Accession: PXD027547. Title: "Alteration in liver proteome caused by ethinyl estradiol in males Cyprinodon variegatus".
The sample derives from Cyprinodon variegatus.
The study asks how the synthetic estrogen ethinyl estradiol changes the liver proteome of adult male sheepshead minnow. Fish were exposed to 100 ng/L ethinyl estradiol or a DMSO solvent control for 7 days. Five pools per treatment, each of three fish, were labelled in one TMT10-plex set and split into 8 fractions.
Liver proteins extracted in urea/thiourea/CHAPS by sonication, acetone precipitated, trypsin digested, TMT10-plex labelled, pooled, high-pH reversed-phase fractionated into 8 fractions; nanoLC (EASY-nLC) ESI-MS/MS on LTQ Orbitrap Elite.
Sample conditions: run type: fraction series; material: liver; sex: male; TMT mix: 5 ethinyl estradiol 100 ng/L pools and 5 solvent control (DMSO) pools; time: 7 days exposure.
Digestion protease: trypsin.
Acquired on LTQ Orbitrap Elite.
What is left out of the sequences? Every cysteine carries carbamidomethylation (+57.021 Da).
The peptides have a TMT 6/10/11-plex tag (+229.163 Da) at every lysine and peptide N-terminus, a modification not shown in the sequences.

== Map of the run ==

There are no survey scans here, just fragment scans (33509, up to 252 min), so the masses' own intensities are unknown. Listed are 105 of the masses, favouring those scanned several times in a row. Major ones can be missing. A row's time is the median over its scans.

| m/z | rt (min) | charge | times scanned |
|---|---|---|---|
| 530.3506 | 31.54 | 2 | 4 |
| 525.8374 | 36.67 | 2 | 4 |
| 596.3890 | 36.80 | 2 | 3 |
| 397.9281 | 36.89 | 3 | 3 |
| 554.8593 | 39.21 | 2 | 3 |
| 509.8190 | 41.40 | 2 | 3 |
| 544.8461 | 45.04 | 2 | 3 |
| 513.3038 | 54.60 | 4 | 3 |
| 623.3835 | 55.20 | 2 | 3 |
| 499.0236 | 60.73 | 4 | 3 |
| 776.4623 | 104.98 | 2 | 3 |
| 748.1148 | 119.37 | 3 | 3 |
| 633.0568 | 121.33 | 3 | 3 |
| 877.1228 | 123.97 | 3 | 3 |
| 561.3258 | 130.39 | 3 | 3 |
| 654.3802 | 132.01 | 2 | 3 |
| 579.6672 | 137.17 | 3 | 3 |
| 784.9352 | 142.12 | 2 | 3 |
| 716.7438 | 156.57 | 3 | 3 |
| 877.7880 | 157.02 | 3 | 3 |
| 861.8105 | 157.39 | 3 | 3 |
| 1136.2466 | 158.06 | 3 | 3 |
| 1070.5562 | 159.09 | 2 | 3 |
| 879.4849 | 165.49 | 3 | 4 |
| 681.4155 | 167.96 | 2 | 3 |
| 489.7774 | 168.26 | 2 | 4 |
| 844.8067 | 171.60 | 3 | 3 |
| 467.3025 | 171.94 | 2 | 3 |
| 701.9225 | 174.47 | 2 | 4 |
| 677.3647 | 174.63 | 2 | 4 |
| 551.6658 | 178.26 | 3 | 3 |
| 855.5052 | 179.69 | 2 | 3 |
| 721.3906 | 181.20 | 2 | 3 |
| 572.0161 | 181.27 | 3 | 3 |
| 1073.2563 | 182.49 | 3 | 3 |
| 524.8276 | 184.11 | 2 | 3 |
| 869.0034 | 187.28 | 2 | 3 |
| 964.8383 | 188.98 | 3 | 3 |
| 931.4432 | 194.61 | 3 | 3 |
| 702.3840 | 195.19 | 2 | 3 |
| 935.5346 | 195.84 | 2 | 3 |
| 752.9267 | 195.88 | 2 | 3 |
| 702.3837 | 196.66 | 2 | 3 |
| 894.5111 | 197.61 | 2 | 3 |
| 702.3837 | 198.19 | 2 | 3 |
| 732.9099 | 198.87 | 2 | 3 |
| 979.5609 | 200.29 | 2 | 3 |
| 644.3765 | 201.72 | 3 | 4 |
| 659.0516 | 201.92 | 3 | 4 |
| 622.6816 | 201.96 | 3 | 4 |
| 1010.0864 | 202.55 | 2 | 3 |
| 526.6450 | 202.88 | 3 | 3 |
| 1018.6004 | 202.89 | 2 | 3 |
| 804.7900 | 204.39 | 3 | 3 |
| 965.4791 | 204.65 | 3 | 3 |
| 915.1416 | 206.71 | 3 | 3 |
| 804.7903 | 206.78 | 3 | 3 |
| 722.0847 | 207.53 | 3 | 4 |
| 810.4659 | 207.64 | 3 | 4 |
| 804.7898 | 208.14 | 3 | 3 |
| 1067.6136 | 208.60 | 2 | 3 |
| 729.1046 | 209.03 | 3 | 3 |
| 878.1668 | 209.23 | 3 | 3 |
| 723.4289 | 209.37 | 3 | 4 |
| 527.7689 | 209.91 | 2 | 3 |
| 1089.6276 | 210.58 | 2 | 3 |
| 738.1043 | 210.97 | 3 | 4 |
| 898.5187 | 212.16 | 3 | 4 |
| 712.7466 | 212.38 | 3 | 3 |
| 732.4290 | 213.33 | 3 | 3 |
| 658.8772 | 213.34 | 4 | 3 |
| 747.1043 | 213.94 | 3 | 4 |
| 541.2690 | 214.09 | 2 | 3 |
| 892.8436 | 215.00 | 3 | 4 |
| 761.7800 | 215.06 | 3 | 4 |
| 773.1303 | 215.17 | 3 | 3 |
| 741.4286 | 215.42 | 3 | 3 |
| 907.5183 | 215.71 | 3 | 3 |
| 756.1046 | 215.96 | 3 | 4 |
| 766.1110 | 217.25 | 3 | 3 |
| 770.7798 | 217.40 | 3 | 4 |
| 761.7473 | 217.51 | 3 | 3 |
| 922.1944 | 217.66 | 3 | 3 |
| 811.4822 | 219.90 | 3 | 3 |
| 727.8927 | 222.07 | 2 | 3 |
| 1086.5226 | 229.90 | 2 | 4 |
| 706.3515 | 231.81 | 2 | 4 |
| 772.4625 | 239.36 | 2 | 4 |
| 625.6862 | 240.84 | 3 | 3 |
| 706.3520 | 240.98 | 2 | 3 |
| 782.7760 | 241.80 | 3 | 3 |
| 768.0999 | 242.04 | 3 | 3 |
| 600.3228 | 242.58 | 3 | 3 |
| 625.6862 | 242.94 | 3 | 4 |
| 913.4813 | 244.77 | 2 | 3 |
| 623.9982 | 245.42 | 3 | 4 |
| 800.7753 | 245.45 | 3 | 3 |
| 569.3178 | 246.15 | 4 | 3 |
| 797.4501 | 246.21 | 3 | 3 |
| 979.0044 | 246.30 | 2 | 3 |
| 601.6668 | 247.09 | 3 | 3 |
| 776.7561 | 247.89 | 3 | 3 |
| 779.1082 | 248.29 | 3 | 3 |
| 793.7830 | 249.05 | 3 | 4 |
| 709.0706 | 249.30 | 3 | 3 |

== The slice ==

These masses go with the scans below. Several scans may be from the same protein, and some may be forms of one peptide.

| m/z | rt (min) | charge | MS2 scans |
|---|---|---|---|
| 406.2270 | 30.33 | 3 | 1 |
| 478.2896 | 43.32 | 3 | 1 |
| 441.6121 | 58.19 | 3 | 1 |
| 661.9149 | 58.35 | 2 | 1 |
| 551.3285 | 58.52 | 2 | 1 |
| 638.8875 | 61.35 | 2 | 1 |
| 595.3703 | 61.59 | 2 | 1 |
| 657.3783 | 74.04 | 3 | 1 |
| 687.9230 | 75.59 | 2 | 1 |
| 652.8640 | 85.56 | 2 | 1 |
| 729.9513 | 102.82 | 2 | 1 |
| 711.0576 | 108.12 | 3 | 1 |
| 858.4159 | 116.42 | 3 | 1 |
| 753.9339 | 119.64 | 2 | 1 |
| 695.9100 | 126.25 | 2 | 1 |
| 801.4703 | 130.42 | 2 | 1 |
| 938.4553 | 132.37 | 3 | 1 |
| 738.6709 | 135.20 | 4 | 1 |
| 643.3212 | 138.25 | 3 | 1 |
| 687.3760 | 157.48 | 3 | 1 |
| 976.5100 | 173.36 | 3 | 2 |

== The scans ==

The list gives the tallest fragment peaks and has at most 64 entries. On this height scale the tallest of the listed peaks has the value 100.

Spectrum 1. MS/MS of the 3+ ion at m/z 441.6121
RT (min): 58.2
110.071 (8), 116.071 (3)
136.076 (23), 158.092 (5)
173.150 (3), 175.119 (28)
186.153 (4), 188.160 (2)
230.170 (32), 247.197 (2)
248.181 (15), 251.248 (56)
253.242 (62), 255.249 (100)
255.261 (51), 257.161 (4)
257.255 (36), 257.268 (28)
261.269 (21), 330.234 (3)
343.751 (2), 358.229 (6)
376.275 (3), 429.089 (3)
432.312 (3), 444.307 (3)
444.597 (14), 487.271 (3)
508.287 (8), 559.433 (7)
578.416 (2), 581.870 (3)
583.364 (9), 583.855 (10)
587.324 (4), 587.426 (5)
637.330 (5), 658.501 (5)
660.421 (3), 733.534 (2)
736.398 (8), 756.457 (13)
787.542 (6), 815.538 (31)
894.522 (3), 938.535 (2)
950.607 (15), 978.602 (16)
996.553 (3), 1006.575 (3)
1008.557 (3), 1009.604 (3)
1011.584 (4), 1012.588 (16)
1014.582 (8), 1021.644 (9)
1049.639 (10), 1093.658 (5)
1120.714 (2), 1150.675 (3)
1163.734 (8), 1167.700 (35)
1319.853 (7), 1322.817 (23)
Assignments: 175.119 y1; 508.287 y4; 637.330 y5; 736.398 y6; 587.426 b1; 343.751 b2++; 815.538 b3; 978.602 b4; 1049.639 b5; 158.092 y1-NH3; 257.161 y2-NH3; 559.433 a1; 658.501 a2; 787.542 a3; 950.607 a4; 1021.644 a5; 1322.817 parent; 136.076 imm(Y); 230.170 whole tag
Sequence: KVEYAVR (0.99)
Source protein: alanine transaminase (A0A3Q2EGZ6)

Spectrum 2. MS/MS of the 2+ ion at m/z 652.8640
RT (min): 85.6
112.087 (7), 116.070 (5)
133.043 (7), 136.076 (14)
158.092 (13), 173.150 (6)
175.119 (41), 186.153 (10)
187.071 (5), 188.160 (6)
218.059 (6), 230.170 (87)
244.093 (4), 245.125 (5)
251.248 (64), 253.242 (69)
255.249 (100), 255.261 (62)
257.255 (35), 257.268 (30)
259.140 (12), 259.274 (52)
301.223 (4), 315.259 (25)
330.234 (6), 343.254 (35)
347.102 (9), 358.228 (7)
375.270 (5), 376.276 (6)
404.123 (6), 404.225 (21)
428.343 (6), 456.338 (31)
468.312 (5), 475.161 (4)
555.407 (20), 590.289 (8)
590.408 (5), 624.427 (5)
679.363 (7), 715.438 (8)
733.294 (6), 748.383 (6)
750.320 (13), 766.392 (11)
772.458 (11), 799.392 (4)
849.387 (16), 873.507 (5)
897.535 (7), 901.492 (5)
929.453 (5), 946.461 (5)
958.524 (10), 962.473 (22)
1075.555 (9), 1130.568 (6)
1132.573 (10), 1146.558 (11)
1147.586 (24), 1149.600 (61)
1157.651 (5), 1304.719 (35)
Assignments: 175.119 y1; 404.225 y4; 590.289 y6; 750.320 y7; 849.387 y8; 962.473 y9; 343.254 b1; 456.338 b2; 555.407 b3; 715.438 b4; 772.458 b5; 958.524 b7; 158.092 y1-NH3; 259.140 y2-NH3; 733.294 y7-NH3; 315.259 a1; 428.343 a2; 1304.719 parent; 244.093 internal GEG; 347.102 internal CGE; 404.123 internal CGEG; 112.087 imm(R-NH3); 133.043 imm(C(cam)); 230.170 whole tag
Sequence: LLVCGEGATR (0.99)
Source protein: alanine transaminase (A0A3Q2EGZ6)

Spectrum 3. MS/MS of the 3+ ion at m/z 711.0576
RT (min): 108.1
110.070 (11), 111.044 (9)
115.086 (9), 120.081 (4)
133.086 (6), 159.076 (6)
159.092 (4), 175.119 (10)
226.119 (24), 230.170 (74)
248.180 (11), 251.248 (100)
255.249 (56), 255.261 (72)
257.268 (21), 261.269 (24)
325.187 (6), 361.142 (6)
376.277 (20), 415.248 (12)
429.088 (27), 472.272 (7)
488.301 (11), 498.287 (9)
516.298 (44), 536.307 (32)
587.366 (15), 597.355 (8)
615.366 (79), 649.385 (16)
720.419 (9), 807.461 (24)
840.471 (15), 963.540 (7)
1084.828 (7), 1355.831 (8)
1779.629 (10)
Assignments: 376.277 y1; 536.307 y2; 649.385 y3; 720.419 y4; 807.461 y5; 963.540 y7; 415.248 b2; 516.298 b3; 615.366 b4; 840.471 b6; 498.287 b3-H2O; 597.355 b4-H2O; 488.301 a3; 587.366 a4; 325.187 internal VPQ; 230.170 whole tag
Sequence: GQTVPQVNN(+0.98)GVSALCK (0.75) / GQTVPQVN(+0.98)NGVSALCK (0.10)
Source protein: Myosin, heavy chain b (A0A3Q2CWY5)

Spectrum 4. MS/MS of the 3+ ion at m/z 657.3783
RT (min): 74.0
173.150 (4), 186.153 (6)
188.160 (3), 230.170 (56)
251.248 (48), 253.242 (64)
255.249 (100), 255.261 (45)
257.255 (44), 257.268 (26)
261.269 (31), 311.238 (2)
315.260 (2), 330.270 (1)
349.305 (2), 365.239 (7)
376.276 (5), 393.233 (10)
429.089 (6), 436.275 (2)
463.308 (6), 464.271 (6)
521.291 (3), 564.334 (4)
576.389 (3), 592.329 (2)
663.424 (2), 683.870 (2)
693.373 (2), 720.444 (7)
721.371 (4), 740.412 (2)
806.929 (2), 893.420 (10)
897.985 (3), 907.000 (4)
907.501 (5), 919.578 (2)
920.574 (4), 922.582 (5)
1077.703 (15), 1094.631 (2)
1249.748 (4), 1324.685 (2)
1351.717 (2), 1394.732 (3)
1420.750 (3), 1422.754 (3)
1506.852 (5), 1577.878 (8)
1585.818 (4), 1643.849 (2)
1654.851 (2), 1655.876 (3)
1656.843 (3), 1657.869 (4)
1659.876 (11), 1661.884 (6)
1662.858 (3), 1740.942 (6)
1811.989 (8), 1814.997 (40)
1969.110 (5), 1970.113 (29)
Assignments: 376.276 y1; 463.308 y2; 576.389 y3; 663.424 y4; 720.444 y5; 1077.703 y6; 1249.748 y8; 1506.852 y11; 1577.878 y12; 393.233 b1; 464.271 b2; 521.291 b3; 592.329 b4; 721.371 b5; 893.420 b7; 1394.732 b10; 365.239 a1; 436.275 a2; 564.334 a4; 693.373 a5; 1970.113 parent; 230.170 whole tag
Sequence: YAGAEGDKGSLSK (0.90)
Source protein: Protein S100 (A0A3Q2DJY3)

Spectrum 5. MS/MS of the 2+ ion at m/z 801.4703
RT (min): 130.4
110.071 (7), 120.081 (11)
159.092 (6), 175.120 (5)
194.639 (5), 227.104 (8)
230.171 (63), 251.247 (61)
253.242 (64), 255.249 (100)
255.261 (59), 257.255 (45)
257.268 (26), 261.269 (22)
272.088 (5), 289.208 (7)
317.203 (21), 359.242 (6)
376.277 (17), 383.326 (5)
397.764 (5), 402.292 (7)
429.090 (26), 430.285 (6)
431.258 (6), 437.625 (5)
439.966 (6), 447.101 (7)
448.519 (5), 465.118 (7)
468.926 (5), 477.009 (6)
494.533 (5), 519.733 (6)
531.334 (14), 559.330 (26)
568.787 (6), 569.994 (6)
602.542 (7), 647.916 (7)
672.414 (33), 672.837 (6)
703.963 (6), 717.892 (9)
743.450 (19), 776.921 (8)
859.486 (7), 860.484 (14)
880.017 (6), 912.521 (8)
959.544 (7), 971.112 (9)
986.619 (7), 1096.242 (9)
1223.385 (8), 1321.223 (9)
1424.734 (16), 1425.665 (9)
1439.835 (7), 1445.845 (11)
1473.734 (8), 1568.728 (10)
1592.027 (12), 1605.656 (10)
Assignments: 376.277 y1; 859.486 y5; 317.203 b1; 430.285 b2; 559.330 b3; 672.414 b4; 743.450 b5; 912.521 y6-H2O; 289.208 a1; 402.292 a2; 531.334 a3; 159.092 imm(W); 230.171 whole tag
Sequence: SIELAPEWAK (0.75) / something else (0.25)
Source protein: Zgc:123010 (A0A3Q2E4K4), if the peptide is right

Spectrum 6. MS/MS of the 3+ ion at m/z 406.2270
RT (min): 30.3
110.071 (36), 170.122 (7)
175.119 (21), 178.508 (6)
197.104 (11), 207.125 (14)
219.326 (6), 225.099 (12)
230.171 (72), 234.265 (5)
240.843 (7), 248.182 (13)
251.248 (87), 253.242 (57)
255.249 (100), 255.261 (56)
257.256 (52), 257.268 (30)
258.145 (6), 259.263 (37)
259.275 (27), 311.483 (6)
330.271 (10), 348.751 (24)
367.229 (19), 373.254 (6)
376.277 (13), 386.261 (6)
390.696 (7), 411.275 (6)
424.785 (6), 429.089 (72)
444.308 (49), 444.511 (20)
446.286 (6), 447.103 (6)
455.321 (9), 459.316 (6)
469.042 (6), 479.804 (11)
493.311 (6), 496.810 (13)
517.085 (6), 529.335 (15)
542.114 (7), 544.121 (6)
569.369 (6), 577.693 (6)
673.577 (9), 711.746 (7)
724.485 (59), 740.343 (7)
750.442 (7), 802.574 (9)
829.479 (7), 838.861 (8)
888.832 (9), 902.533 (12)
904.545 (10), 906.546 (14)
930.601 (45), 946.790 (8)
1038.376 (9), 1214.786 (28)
Assignments: no assignments
Sequence: not identified

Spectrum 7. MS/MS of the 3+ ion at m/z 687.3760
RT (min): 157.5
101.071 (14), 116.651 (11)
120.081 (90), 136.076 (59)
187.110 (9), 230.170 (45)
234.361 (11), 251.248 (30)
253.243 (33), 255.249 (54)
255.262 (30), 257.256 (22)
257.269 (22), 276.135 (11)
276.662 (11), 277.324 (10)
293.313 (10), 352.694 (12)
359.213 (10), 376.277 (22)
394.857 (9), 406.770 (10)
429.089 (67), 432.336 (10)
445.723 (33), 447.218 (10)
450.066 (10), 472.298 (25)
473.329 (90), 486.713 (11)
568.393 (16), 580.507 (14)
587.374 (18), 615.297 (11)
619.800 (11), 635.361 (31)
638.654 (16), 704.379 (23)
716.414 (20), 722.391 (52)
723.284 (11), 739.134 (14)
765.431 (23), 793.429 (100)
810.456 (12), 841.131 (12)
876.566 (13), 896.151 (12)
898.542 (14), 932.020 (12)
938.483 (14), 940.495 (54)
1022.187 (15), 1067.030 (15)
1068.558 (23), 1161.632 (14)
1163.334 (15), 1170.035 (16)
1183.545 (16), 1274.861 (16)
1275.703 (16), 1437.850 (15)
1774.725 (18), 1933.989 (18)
Assignments: 376.277 y1; 473.329 y2; 587.374 y3; 716.414 y4; 359.213 b1; 472.298 b2; 635.361 b3; 722.391 b4; 793.429 b5; 940.495 b6; 1068.558 b7; 704.379 b4-H2O; 765.431 a5; 276.135 internal FQ; 101.071 imm(Q); 120.081 imm(F); 136.076 imm(Y); 230.170 whole tag
Sequence: EIYSAFQYLENPK (0.99)
Source protein: Plexin b2a, tandem duplicate 1 (A0A3Q2FL82)

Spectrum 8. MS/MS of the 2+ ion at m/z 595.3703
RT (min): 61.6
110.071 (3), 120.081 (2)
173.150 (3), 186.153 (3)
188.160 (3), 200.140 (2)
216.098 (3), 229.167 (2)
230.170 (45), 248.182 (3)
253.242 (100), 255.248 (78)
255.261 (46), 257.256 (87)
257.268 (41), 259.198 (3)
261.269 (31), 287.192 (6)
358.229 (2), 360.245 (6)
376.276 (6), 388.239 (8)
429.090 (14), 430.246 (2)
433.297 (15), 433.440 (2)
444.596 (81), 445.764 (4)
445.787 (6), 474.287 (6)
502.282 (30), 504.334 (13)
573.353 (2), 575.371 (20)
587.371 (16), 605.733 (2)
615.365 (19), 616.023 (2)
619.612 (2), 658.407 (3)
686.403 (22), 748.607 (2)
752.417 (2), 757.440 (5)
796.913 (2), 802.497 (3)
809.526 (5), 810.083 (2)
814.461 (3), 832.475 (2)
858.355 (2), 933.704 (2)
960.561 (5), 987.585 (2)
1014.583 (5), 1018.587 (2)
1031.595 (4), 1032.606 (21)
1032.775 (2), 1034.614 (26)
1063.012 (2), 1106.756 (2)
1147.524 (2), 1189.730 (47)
Assignments: 376.276 y1; 433.297 y2; 504.334 y3; 575.371 y4; 802.497 y6; 287.192 b1; 388.239 b2; 502.282 b3; 615.365 b4; 686.403 b5; 757.440 b6; 814.461 b7; 259.198 a1; 360.245 a2; 474.287 a3; 587.371 a4; 658.407 a5; 1189.730 parent; 230.170 whole tag
Sequence: GTNIAAGK (0.99)
Source protein: Calcium-transporting ATPase (A0A3Q2G8D6)

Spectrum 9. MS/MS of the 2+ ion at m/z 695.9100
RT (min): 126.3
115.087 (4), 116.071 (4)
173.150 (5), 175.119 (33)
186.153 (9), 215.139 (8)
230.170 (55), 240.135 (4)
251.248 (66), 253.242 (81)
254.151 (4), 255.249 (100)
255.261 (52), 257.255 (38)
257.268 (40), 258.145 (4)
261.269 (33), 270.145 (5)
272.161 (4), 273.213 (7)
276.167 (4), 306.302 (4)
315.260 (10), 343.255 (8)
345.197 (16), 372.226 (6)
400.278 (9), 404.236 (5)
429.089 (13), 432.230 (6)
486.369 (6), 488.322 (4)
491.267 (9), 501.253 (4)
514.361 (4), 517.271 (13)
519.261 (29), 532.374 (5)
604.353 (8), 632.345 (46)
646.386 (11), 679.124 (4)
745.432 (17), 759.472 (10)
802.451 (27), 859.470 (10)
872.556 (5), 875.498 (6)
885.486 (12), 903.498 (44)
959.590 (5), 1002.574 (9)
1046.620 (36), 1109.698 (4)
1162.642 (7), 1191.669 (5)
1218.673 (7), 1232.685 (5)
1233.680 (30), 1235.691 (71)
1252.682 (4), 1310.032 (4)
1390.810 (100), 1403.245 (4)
Assignments: 175.119 y1; 276.167 y2; 488.322 y4; 646.386 y6; 759.472 y7; 872.556 y8; 959.590 y9; 1046.620 y10; 345.197 b1; 432.230 b2; 519.261 b3; 632.345 b4; 745.432 b5; 802.451 b6; 903.498 b7; 1002.574 b8; 372.226 y3-NH3; 501.253 b3-H2O; 885.486 b7-H2O; 404.236 a2; 491.267 a3; 604.353 a4; 875.498 a7; 1390.810 parent; 240.135 internal GTV-H2O; 254.151 internal LGT-H2O; 258.145 internal GTV; 272.161 internal LGT; 230.170 whole tag
Sequence: DSSILGTVLTR (0.99)
Source protein: Mesoderm specific transcript (A0A3Q2CPY6)

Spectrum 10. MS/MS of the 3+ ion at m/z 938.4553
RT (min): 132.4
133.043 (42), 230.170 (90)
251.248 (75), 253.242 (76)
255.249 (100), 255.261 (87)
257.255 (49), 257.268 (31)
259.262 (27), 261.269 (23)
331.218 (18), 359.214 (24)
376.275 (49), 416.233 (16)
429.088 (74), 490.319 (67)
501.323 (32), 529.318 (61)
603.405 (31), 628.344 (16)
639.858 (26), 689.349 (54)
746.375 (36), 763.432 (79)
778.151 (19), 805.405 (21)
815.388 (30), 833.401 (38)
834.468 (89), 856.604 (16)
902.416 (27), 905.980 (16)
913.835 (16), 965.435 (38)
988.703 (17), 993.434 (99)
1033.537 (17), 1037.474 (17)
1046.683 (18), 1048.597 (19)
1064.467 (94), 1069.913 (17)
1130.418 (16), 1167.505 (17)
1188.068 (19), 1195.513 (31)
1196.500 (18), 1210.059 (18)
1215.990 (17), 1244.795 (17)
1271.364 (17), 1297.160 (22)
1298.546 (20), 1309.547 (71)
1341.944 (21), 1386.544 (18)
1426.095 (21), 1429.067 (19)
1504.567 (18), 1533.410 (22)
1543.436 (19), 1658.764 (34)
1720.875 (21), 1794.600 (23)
Assignments: 376.275 y1; 490.319 y2; 603.405 y3; 763.432 y4; 834.468 y5; 1048.597 y7; 359.214 b1; 416.233 b2; 529.318 b3; 689.349 b4; 746.375 b5; 833.401 b6; 993.434 b7; 1064.467 b8; 1195.513 b9; 1309.547 b10; 815.388 b6-H2O; 331.218 a1; 501.323 a3; 805.405 a6; 965.435 a7; 133.043 imm(C(cam)); 230.170 whole tag
Sequence: EGICGSCAMNIN(+0.98)GGNTLACLNK (0.70) / EGICGSCAMNINGGN(+0.98)TLACLNK (0.20)
Source protein: Succinate dehydrogenase [ubiquinone] iron-sulfur subunit, mitochondrial (A0A3Q2DIZ9)

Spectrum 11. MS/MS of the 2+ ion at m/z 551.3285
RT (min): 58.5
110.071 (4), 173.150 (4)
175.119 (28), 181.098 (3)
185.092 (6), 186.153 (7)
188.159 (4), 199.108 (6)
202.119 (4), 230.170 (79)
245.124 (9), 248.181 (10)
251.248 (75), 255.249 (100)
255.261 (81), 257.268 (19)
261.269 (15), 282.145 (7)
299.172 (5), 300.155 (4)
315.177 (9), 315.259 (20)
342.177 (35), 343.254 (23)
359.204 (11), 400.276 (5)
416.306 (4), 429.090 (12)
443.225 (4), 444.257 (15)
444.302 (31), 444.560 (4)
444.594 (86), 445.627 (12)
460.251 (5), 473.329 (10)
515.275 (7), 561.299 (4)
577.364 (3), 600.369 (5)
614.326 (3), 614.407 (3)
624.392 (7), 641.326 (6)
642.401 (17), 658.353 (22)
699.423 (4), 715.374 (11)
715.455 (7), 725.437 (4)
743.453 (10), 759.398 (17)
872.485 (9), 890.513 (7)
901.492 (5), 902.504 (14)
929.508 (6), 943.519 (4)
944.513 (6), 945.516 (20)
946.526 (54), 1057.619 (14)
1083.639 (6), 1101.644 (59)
Assignments: 175.119 y1; 359.204 y3; 460.251 y4; 561.299 y5; 658.353 y6; 759.398 y7; 343.254 b1; 444.302 b2; 642.401 b4; 743.453 b5; 245.124 y2-NH3; 342.177 y3-NH3; 443.225 y4-NH3; 641.326 y6-NH3; 624.392 b4-H2O; 725.437 b5-H2O; 315.259 a1; 416.306 a2; 614.407 a4; 715.455 a5; 1101.644 parent; 282.145 internal TPT-H2O; 300.155 internal TPT; 230.170 whole tag
Sequence: ITPTTPSR (0.99)
Source protein: Fructose-bisphosphate aldolase (A0A3Q2DUR0)

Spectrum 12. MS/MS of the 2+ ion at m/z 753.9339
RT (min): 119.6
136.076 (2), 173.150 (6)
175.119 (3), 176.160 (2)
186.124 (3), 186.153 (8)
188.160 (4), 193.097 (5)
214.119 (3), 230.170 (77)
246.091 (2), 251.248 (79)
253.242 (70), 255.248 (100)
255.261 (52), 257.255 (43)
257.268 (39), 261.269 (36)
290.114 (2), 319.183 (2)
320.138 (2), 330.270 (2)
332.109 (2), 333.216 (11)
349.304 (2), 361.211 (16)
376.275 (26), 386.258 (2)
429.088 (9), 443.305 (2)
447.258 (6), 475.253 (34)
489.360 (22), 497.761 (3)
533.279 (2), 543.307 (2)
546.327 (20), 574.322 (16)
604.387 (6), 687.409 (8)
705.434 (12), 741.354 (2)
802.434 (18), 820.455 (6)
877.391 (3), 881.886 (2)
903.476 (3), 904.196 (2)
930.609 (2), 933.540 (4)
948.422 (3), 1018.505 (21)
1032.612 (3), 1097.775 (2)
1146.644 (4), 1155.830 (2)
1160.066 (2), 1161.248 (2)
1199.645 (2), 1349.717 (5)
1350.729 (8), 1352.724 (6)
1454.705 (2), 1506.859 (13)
Assignments: 376.275 y1; 489.360 y2; 604.387 y3; 705.434 y4; 820.455 y5; 933.540 y6; 1032.612 y7; 1146.644 y8; 361.211 b1; 475.253 b2; 574.322 b3; 687.409 b4; 802.434 b5; 903.476 b6; 1018.505 b7; 333.216 a1; 447.258 a2; 546.327 a3; 1506.859 parent; 332.109 internal DTD; 230.170 whole tag
Sequence: MNVLDTDIK (0.99)
Source protein: Calcium-transporting ATPase (A0A3Q2G8D6)

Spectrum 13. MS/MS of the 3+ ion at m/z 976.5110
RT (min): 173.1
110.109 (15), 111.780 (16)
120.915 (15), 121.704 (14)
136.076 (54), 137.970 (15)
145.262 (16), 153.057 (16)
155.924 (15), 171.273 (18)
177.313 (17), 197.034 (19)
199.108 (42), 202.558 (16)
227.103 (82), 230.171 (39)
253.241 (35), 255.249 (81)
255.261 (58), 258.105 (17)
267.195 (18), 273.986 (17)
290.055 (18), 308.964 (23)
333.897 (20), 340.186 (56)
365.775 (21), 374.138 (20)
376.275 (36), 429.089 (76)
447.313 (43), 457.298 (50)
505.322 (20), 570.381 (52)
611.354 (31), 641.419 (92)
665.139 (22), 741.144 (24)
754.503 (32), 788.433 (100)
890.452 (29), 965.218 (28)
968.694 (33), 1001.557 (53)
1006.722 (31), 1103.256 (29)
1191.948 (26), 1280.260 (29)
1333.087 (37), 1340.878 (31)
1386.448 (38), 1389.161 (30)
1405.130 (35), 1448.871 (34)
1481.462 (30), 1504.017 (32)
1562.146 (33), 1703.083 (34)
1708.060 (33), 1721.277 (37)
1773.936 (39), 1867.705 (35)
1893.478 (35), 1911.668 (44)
Assignments: 376.275 y1; 447.313 y2; 788.433 y5; 457.298 b2; 570.381 b3; 641.419 b4; 754.503 b5; 1001.557 b7; 340.186 internal PEL; 136.076 imm(Y); 230.171 whole tag
Sequence: QVLALCSYPELLSDSSFPEDAK (0.90)
Source protein: alanine transaminase (A0A3Q2EGZ6)

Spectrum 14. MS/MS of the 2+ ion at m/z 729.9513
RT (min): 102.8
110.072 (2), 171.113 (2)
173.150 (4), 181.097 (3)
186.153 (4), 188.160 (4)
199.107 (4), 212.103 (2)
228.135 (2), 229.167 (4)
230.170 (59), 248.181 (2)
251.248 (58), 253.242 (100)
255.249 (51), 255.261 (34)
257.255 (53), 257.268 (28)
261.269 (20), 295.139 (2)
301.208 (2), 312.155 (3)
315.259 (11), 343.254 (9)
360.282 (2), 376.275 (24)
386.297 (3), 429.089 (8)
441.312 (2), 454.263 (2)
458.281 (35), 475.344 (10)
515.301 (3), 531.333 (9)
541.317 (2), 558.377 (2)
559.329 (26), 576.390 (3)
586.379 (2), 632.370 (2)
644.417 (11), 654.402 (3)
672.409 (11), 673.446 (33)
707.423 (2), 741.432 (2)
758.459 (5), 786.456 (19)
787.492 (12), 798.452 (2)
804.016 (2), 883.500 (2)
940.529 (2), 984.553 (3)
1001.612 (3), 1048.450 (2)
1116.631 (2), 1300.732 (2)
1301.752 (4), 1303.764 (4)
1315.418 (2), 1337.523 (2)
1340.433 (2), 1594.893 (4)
Assignments: 376.275 y1; 475.344 y2; 576.390 y3; 673.446 y4; 787.492 y5; 1001.612 y7; 1116.631 y8; 343.254 b1; 458.281 b2; 559.329 b3; 672.409 b4; 786.456 b5; 883.500 b6; 984.553 b7; 558.377 y3-H2O; 541.317 b3-H2O; 654.402 b4-H2O; 315.259 a1; 531.333 a3; 644.417 a4; 758.459 a5; 230.170 whole tag
Sequence: IDTINPTVK (0.99)
Source protein: alanine transaminase (A0A3Q2EGZ6)

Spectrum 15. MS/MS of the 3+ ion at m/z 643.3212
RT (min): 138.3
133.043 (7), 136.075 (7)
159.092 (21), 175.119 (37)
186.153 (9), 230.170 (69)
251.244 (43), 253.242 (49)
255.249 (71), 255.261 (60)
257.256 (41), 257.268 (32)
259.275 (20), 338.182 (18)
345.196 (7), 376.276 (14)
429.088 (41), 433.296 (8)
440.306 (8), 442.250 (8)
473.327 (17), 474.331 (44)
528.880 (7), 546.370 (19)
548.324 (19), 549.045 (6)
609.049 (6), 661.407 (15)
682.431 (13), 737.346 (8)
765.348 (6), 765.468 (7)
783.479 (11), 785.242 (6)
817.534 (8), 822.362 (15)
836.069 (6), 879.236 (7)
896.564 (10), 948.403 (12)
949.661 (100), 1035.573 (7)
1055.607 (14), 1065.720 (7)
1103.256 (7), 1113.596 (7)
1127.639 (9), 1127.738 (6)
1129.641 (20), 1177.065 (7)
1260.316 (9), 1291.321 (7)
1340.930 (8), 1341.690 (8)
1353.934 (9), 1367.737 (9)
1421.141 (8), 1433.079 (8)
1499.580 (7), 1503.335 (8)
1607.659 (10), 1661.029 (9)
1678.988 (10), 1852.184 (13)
Assignments: 376.276 y1; 433.296 y2; 548.324 y3; 661.407 y4; 345.196 b1; 442.250 b2; 765.348 b4; 822.362 b5; 737.346 a4; 133.043 imm(C(cam)); 136.075 imm(Y); 159.092 imm(W); 230.170 whole tag
Sequence: DPYCGWCVLDGK (0.90)
Source protein: Plexin b2a, tandem duplicate 1 (A0A3Q2FL82)

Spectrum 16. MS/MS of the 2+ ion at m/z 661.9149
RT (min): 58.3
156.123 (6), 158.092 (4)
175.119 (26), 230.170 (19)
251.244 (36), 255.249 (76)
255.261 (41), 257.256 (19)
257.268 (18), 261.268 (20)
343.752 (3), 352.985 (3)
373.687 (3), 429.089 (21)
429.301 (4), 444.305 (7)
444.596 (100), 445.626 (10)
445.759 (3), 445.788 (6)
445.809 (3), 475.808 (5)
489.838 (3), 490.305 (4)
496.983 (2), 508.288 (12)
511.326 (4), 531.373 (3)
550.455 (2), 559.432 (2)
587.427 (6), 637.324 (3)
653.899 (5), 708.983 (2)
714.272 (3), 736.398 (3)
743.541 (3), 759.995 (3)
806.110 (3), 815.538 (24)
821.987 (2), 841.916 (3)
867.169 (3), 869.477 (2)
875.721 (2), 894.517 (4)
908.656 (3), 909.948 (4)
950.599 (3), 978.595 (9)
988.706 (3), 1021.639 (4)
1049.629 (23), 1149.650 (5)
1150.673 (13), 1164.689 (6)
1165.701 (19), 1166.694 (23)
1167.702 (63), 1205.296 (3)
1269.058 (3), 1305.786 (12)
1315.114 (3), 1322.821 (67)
The same neutral mass as scan 1, in a different charge state and at about the same time. Recurring here: scan 1's b1, b3, b4, b5, y1, y4, y5 and y6.
Assignments: 175.119 y1; 508.288 y4; 637.324 y5; 736.398 y6; 587.427 b1; 815.538 b3; 978.595 b4; 1049.629 b5; 158.092 y1-NH3; 559.432 a1; 950.599 a4; 1021.639 a5; 1322.821 parent; 230.170 whole tag
Sequence: KVEYAVR (0.90)
Source protein: alanine transaminase (A0A3Q2EGZ6)

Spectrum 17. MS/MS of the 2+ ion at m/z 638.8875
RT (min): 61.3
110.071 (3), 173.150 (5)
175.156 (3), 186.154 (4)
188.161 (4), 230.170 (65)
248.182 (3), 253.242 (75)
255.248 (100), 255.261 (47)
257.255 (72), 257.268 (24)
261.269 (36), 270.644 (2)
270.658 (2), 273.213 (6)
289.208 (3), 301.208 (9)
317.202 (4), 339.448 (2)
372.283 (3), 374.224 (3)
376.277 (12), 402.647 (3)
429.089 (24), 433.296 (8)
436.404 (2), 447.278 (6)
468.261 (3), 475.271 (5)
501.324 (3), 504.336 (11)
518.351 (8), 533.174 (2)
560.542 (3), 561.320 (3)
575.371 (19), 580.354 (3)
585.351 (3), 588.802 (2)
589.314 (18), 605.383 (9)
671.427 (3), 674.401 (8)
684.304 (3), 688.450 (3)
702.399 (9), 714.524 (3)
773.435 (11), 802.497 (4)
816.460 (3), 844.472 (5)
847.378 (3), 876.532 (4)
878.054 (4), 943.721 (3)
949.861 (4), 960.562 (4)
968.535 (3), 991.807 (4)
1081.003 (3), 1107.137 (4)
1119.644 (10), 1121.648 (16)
Against scan 8, the neutral mass is about 87.03 Da heavier. Recurring here: that scan's y1, y2, y3, y4 and y6. Moved by the same mass: scan 8's b1 to 374.224 (b2 here), b2 to 475.271 (b3 here), b3 to 589.314 (b4 here), b4 to 702.399 (b5 here), b5 to 773.435 (b6 here).
Assignments: 376.277 y1; 433.296 y2; 504.336 y3; 575.371 y4; 688.450 y5; 802.497 y6; 960.562 y8; 317.202 b1; 374.224 b2; 475.271 b3; 589.314 b4; 702.399 b5; 773.435 b6; 844.472 b7; 671.427 y5-NH3; 289.208 a1; 447.278 a3; 561.320 a4; 674.401 a5; 230.170 whole tag
Sequence: SGTNIAAGK (0.99)
Source protein: Calcium-transporting ATPase (A0A3Q2G8D6)

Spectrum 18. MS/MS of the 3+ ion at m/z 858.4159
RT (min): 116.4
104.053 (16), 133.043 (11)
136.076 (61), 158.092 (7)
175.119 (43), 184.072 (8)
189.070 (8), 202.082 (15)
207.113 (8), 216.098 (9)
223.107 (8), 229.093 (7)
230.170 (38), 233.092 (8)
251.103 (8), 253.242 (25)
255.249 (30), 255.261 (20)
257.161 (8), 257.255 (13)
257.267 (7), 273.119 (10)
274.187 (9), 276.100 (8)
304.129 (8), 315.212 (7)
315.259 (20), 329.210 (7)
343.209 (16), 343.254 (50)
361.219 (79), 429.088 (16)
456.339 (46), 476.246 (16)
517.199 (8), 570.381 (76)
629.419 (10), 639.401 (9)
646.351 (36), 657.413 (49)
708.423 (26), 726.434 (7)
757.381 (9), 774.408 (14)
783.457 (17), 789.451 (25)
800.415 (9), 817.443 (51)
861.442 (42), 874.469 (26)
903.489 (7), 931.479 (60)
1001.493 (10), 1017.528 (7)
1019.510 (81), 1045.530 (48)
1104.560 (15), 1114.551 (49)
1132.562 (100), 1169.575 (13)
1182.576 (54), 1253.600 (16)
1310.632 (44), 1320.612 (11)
Assignments: 175.119 y1; 274.187 y2; 361.219 y3; 476.246 y4; 646.351 y6; 774.408 y7; 861.442 y8; 1019.510 y10; 1182.576 y11; 1253.600 y12; 1310.632 y13; 343.254 b1; 456.339 b2; 570.381 b3; 657.413 b4; 817.443 b5; 874.469 b6; 931.479 b7; 1045.530 b8; 1132.562 b9; 1320.612 b11; 158.092 y1-NH3; 257.161 y2-NH3; 343.209 y3-H2O; 757.381 y7-NH3; 1001.493 y10-H2O; 639.401 b4-H2O; 800.415 b5-NH3; 1114.551 b9-H2O; 315.259 a1; 629.419 a4; 789.451 a5; 903.489 a7; 1017.528 a8; 1104.560 a9; 184.072 internal NS-H2O; 189.070 internal MG; 202.082 internal NS; 216.098 internal SQ; 223.107 internal YS-CO; 229.093 internal GGN; 233.092 internal YS-H2O; 251.103 internal YS; 273.119 internal SQG; 276.100 internal SMG; 104.053 imm(M); 133.043 imm(C(cam)); 136.076 imm(Y); 230.170 whole tag
Sequence: ILNSCGGNSMGAYSASQGIDSVR (0.99)
Source protein: alanine transaminase (A0A3Q2EGZ6)

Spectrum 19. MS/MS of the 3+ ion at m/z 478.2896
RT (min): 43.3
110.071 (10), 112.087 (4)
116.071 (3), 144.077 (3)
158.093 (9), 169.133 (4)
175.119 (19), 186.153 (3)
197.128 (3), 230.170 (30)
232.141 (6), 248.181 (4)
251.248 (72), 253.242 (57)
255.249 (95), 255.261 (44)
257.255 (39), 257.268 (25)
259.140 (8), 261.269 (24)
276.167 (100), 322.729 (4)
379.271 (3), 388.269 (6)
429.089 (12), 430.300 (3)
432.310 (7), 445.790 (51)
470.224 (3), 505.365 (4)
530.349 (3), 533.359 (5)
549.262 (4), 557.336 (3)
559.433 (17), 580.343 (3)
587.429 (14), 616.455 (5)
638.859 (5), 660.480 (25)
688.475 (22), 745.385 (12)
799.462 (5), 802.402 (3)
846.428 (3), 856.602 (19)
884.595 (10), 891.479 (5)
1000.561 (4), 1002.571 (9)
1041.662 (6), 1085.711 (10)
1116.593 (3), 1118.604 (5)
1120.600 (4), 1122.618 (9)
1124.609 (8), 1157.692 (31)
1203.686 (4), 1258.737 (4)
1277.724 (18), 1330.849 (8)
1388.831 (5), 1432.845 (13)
Assignments: 175.119 y1; 276.167 y2; 549.262 y5; 745.385 y7; 846.428 y8; 587.429 b1; 688.475 b2; 884.595 b4; 1157.692 b7; 1258.737 b8; 158.093 y1-NH3; 259.140 y2-NH3; 559.433 a1; 660.480 a2; 856.602 a4; 1432.845 parent; 470.224 internal PVTGD; 112.087 imm(R-NH3); 230.170 whole tag
Sequence: KTPVTGDTR (0.99)
Source protein: Ras-related protein Rap-1b (A0A3Q2DF15)

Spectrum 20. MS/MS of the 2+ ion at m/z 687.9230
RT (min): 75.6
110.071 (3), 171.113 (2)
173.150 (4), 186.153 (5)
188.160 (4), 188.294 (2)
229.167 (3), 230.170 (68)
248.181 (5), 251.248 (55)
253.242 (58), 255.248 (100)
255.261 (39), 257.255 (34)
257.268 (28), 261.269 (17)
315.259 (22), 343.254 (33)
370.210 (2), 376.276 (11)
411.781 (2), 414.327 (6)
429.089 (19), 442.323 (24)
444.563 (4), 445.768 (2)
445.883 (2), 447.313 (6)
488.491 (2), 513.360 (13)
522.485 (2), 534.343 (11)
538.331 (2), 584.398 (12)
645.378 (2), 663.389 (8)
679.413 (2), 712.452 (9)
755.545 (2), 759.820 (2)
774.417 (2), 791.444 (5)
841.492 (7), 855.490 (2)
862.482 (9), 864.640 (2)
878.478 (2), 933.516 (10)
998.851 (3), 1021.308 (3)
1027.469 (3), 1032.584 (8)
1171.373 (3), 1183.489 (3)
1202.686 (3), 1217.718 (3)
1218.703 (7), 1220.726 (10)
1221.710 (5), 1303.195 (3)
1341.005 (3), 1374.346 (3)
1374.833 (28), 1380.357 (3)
Assignments: 376.276 y1; 447.313 y2; 534.343 y3; 663.389 y4; 791.444 y5; 862.482 y6; 933.516 y7; 1032.584 y8; 343.254 b1; 442.323 b2; 513.360 b3; 584.398 b4; 712.452 b5; 841.492 b6; 645.378 y4-H2O; 774.417 y5-NH3; 315.259 a1; 414.327 a2; 679.413 parent-NH3++; 1374.833 parent; 370.210 internal VAAQ; 230.170 whole tag
Sequence: LVAAQESAK (0.99)
Source protein: Golgin A4 (A0A3Q2FQ01)

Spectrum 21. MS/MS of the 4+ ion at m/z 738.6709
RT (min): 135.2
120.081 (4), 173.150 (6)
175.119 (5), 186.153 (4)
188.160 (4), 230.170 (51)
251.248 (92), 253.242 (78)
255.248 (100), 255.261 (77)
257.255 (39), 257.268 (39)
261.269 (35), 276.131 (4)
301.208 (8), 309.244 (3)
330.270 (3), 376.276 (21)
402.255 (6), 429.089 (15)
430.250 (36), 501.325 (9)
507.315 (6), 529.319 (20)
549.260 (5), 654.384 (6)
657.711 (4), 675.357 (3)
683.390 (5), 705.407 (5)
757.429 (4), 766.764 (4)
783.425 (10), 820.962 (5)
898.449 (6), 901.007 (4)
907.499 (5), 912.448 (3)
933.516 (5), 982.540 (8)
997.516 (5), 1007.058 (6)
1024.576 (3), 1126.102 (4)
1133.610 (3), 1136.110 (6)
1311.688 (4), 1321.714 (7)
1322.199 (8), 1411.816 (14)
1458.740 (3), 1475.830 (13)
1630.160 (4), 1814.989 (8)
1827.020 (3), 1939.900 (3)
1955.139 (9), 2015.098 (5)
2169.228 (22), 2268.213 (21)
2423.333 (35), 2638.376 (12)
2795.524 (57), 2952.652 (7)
Assignments: 376.276 y1; 507.315 y2; 654.384 y3; 783.425 y4; 898.449 y5; 997.516 y6; 2423.333 y15; 301.208 b1; 430.250 b2; 529.319 b3; 683.390 b5; 982.540 b8; 1955.139 b12; 2169.228 b14; 766.764 b15+++; 402.255 a2; 501.325 a3; 120.081 imm(F); 230.170 whole tag
Sequence: AEVPGLADKKEEVDEFMK (0.99)
Source protein: Protein S100 (A0A3Q2DJY3)

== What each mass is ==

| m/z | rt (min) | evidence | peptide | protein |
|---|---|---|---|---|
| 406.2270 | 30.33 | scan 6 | unknown | - |
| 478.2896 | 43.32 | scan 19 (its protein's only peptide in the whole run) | KTPVTGDTR | Ras-related protein Rap-1b (A0A3Q2DF15) (rests on one peptide) |
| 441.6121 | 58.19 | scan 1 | KVEYAVR | alanine transaminase (A0A3Q2EGZ6) |
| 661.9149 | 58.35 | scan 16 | KVEYAVR | alanine transaminase (A0A3Q2EGZ6) |
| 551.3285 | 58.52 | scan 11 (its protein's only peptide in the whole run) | ITPTTPSR | Fructose-bisphosphate aldolase (A0A3Q2DUR0) (rests on one peptide) |
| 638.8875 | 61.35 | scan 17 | SGTNIAAGK | Calcium-transporting ATPase (A0A3Q2G8D6) |
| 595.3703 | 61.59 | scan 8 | GTNIAAGK | Calcium-transporting ATPase (A0A3Q2G8D6) |
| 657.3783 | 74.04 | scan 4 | YAGAEGDKGSLSK | Protein S100 (A0A3Q2DJY3) |
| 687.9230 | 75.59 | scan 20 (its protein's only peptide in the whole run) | LVAAQESAK | Golgin A4 (A0A3Q2FQ01) (rests on one peptide) |
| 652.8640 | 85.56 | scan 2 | LLVCGEGATR | alanine transaminase (A0A3Q2EGZ6) |
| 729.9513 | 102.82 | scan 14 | IDTINPTVK | alanine transaminase (A0A3Q2EGZ6) |
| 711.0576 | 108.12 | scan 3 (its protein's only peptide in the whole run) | GQTVPQVNN(+0.98)GVSALCK (uncertain) | Myosin, heavy chain b (A0A3Q2CWY5) (rests on one peptide) |
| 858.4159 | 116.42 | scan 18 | ILNSCGGNSMGAYSASQGIDSVR | alanine transaminase (A0A3Q2EGZ6) |
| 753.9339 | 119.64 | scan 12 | MNVLDTDIK | Calcium-transporting ATPase (A0A3Q2G8D6) |
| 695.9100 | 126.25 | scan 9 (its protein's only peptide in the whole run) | DSSILGTVLTR | Mesoderm specific transcript (A0A3Q2CPY6) (rests on one peptide) |
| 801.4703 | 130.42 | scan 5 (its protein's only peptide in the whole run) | SIELAPEWAK (uncertain) | Zgc:123010 (A0A3Q2E4K4), if the peptide is right (rests on one peptide) |
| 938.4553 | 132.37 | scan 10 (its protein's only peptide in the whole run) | EGICGSCAMNIN(+0.98)GGNTLACLNK (uncertain) | Succinate dehydrogenase [ubiquinone] iron-sulfur subunit, mitochondrial (A0A3Q2DIZ9) (rests on one peptide) |
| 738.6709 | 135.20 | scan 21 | AEVPGLADKKEEVDEFMK | Protein S100 (A0A3Q2DJY3) |
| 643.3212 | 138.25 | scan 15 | DPYCGWCVLDGK | Plexin b2a, tandem duplicate 1 (A0A3Q2FL82) |
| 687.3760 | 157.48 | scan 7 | EIYSAFQYLENPK | Plexin b2a, tandem duplicate 1 (A0A3Q2FL82) |
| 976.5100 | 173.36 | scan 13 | QVLALCSYPELLSDSSFPEDAK | alanine transaminase (A0A3Q2EGZ6) |

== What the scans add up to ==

- Scans 1, 2, 13, 14, 16 and 18: 5 peptides of alanine transaminase (A0A3Q2EGZ6). These scans cover residues 43-58, 104-125, 131-153 and 190-199 of its 516 residues.
- Scans 4 and 21: 2 peptides of Protein S100 (A0A3Q2DJY3). These scans cover residues 18-30 and 39-56 of its 86 residues.
- Scans 7 and 15: 2 peptides of Plexin b2a, tandem duplicate 1 (A0A3Q2FL82). These scans cover residues 416-427 and 925-937 of its 1750 residues.
- Scans 8, 12 and 17: 3 peptides of Calcium-transporting ATPase (A0A3Q2G8D6). These scans cover residues 211-219 and 453-461 of its 1043 residues.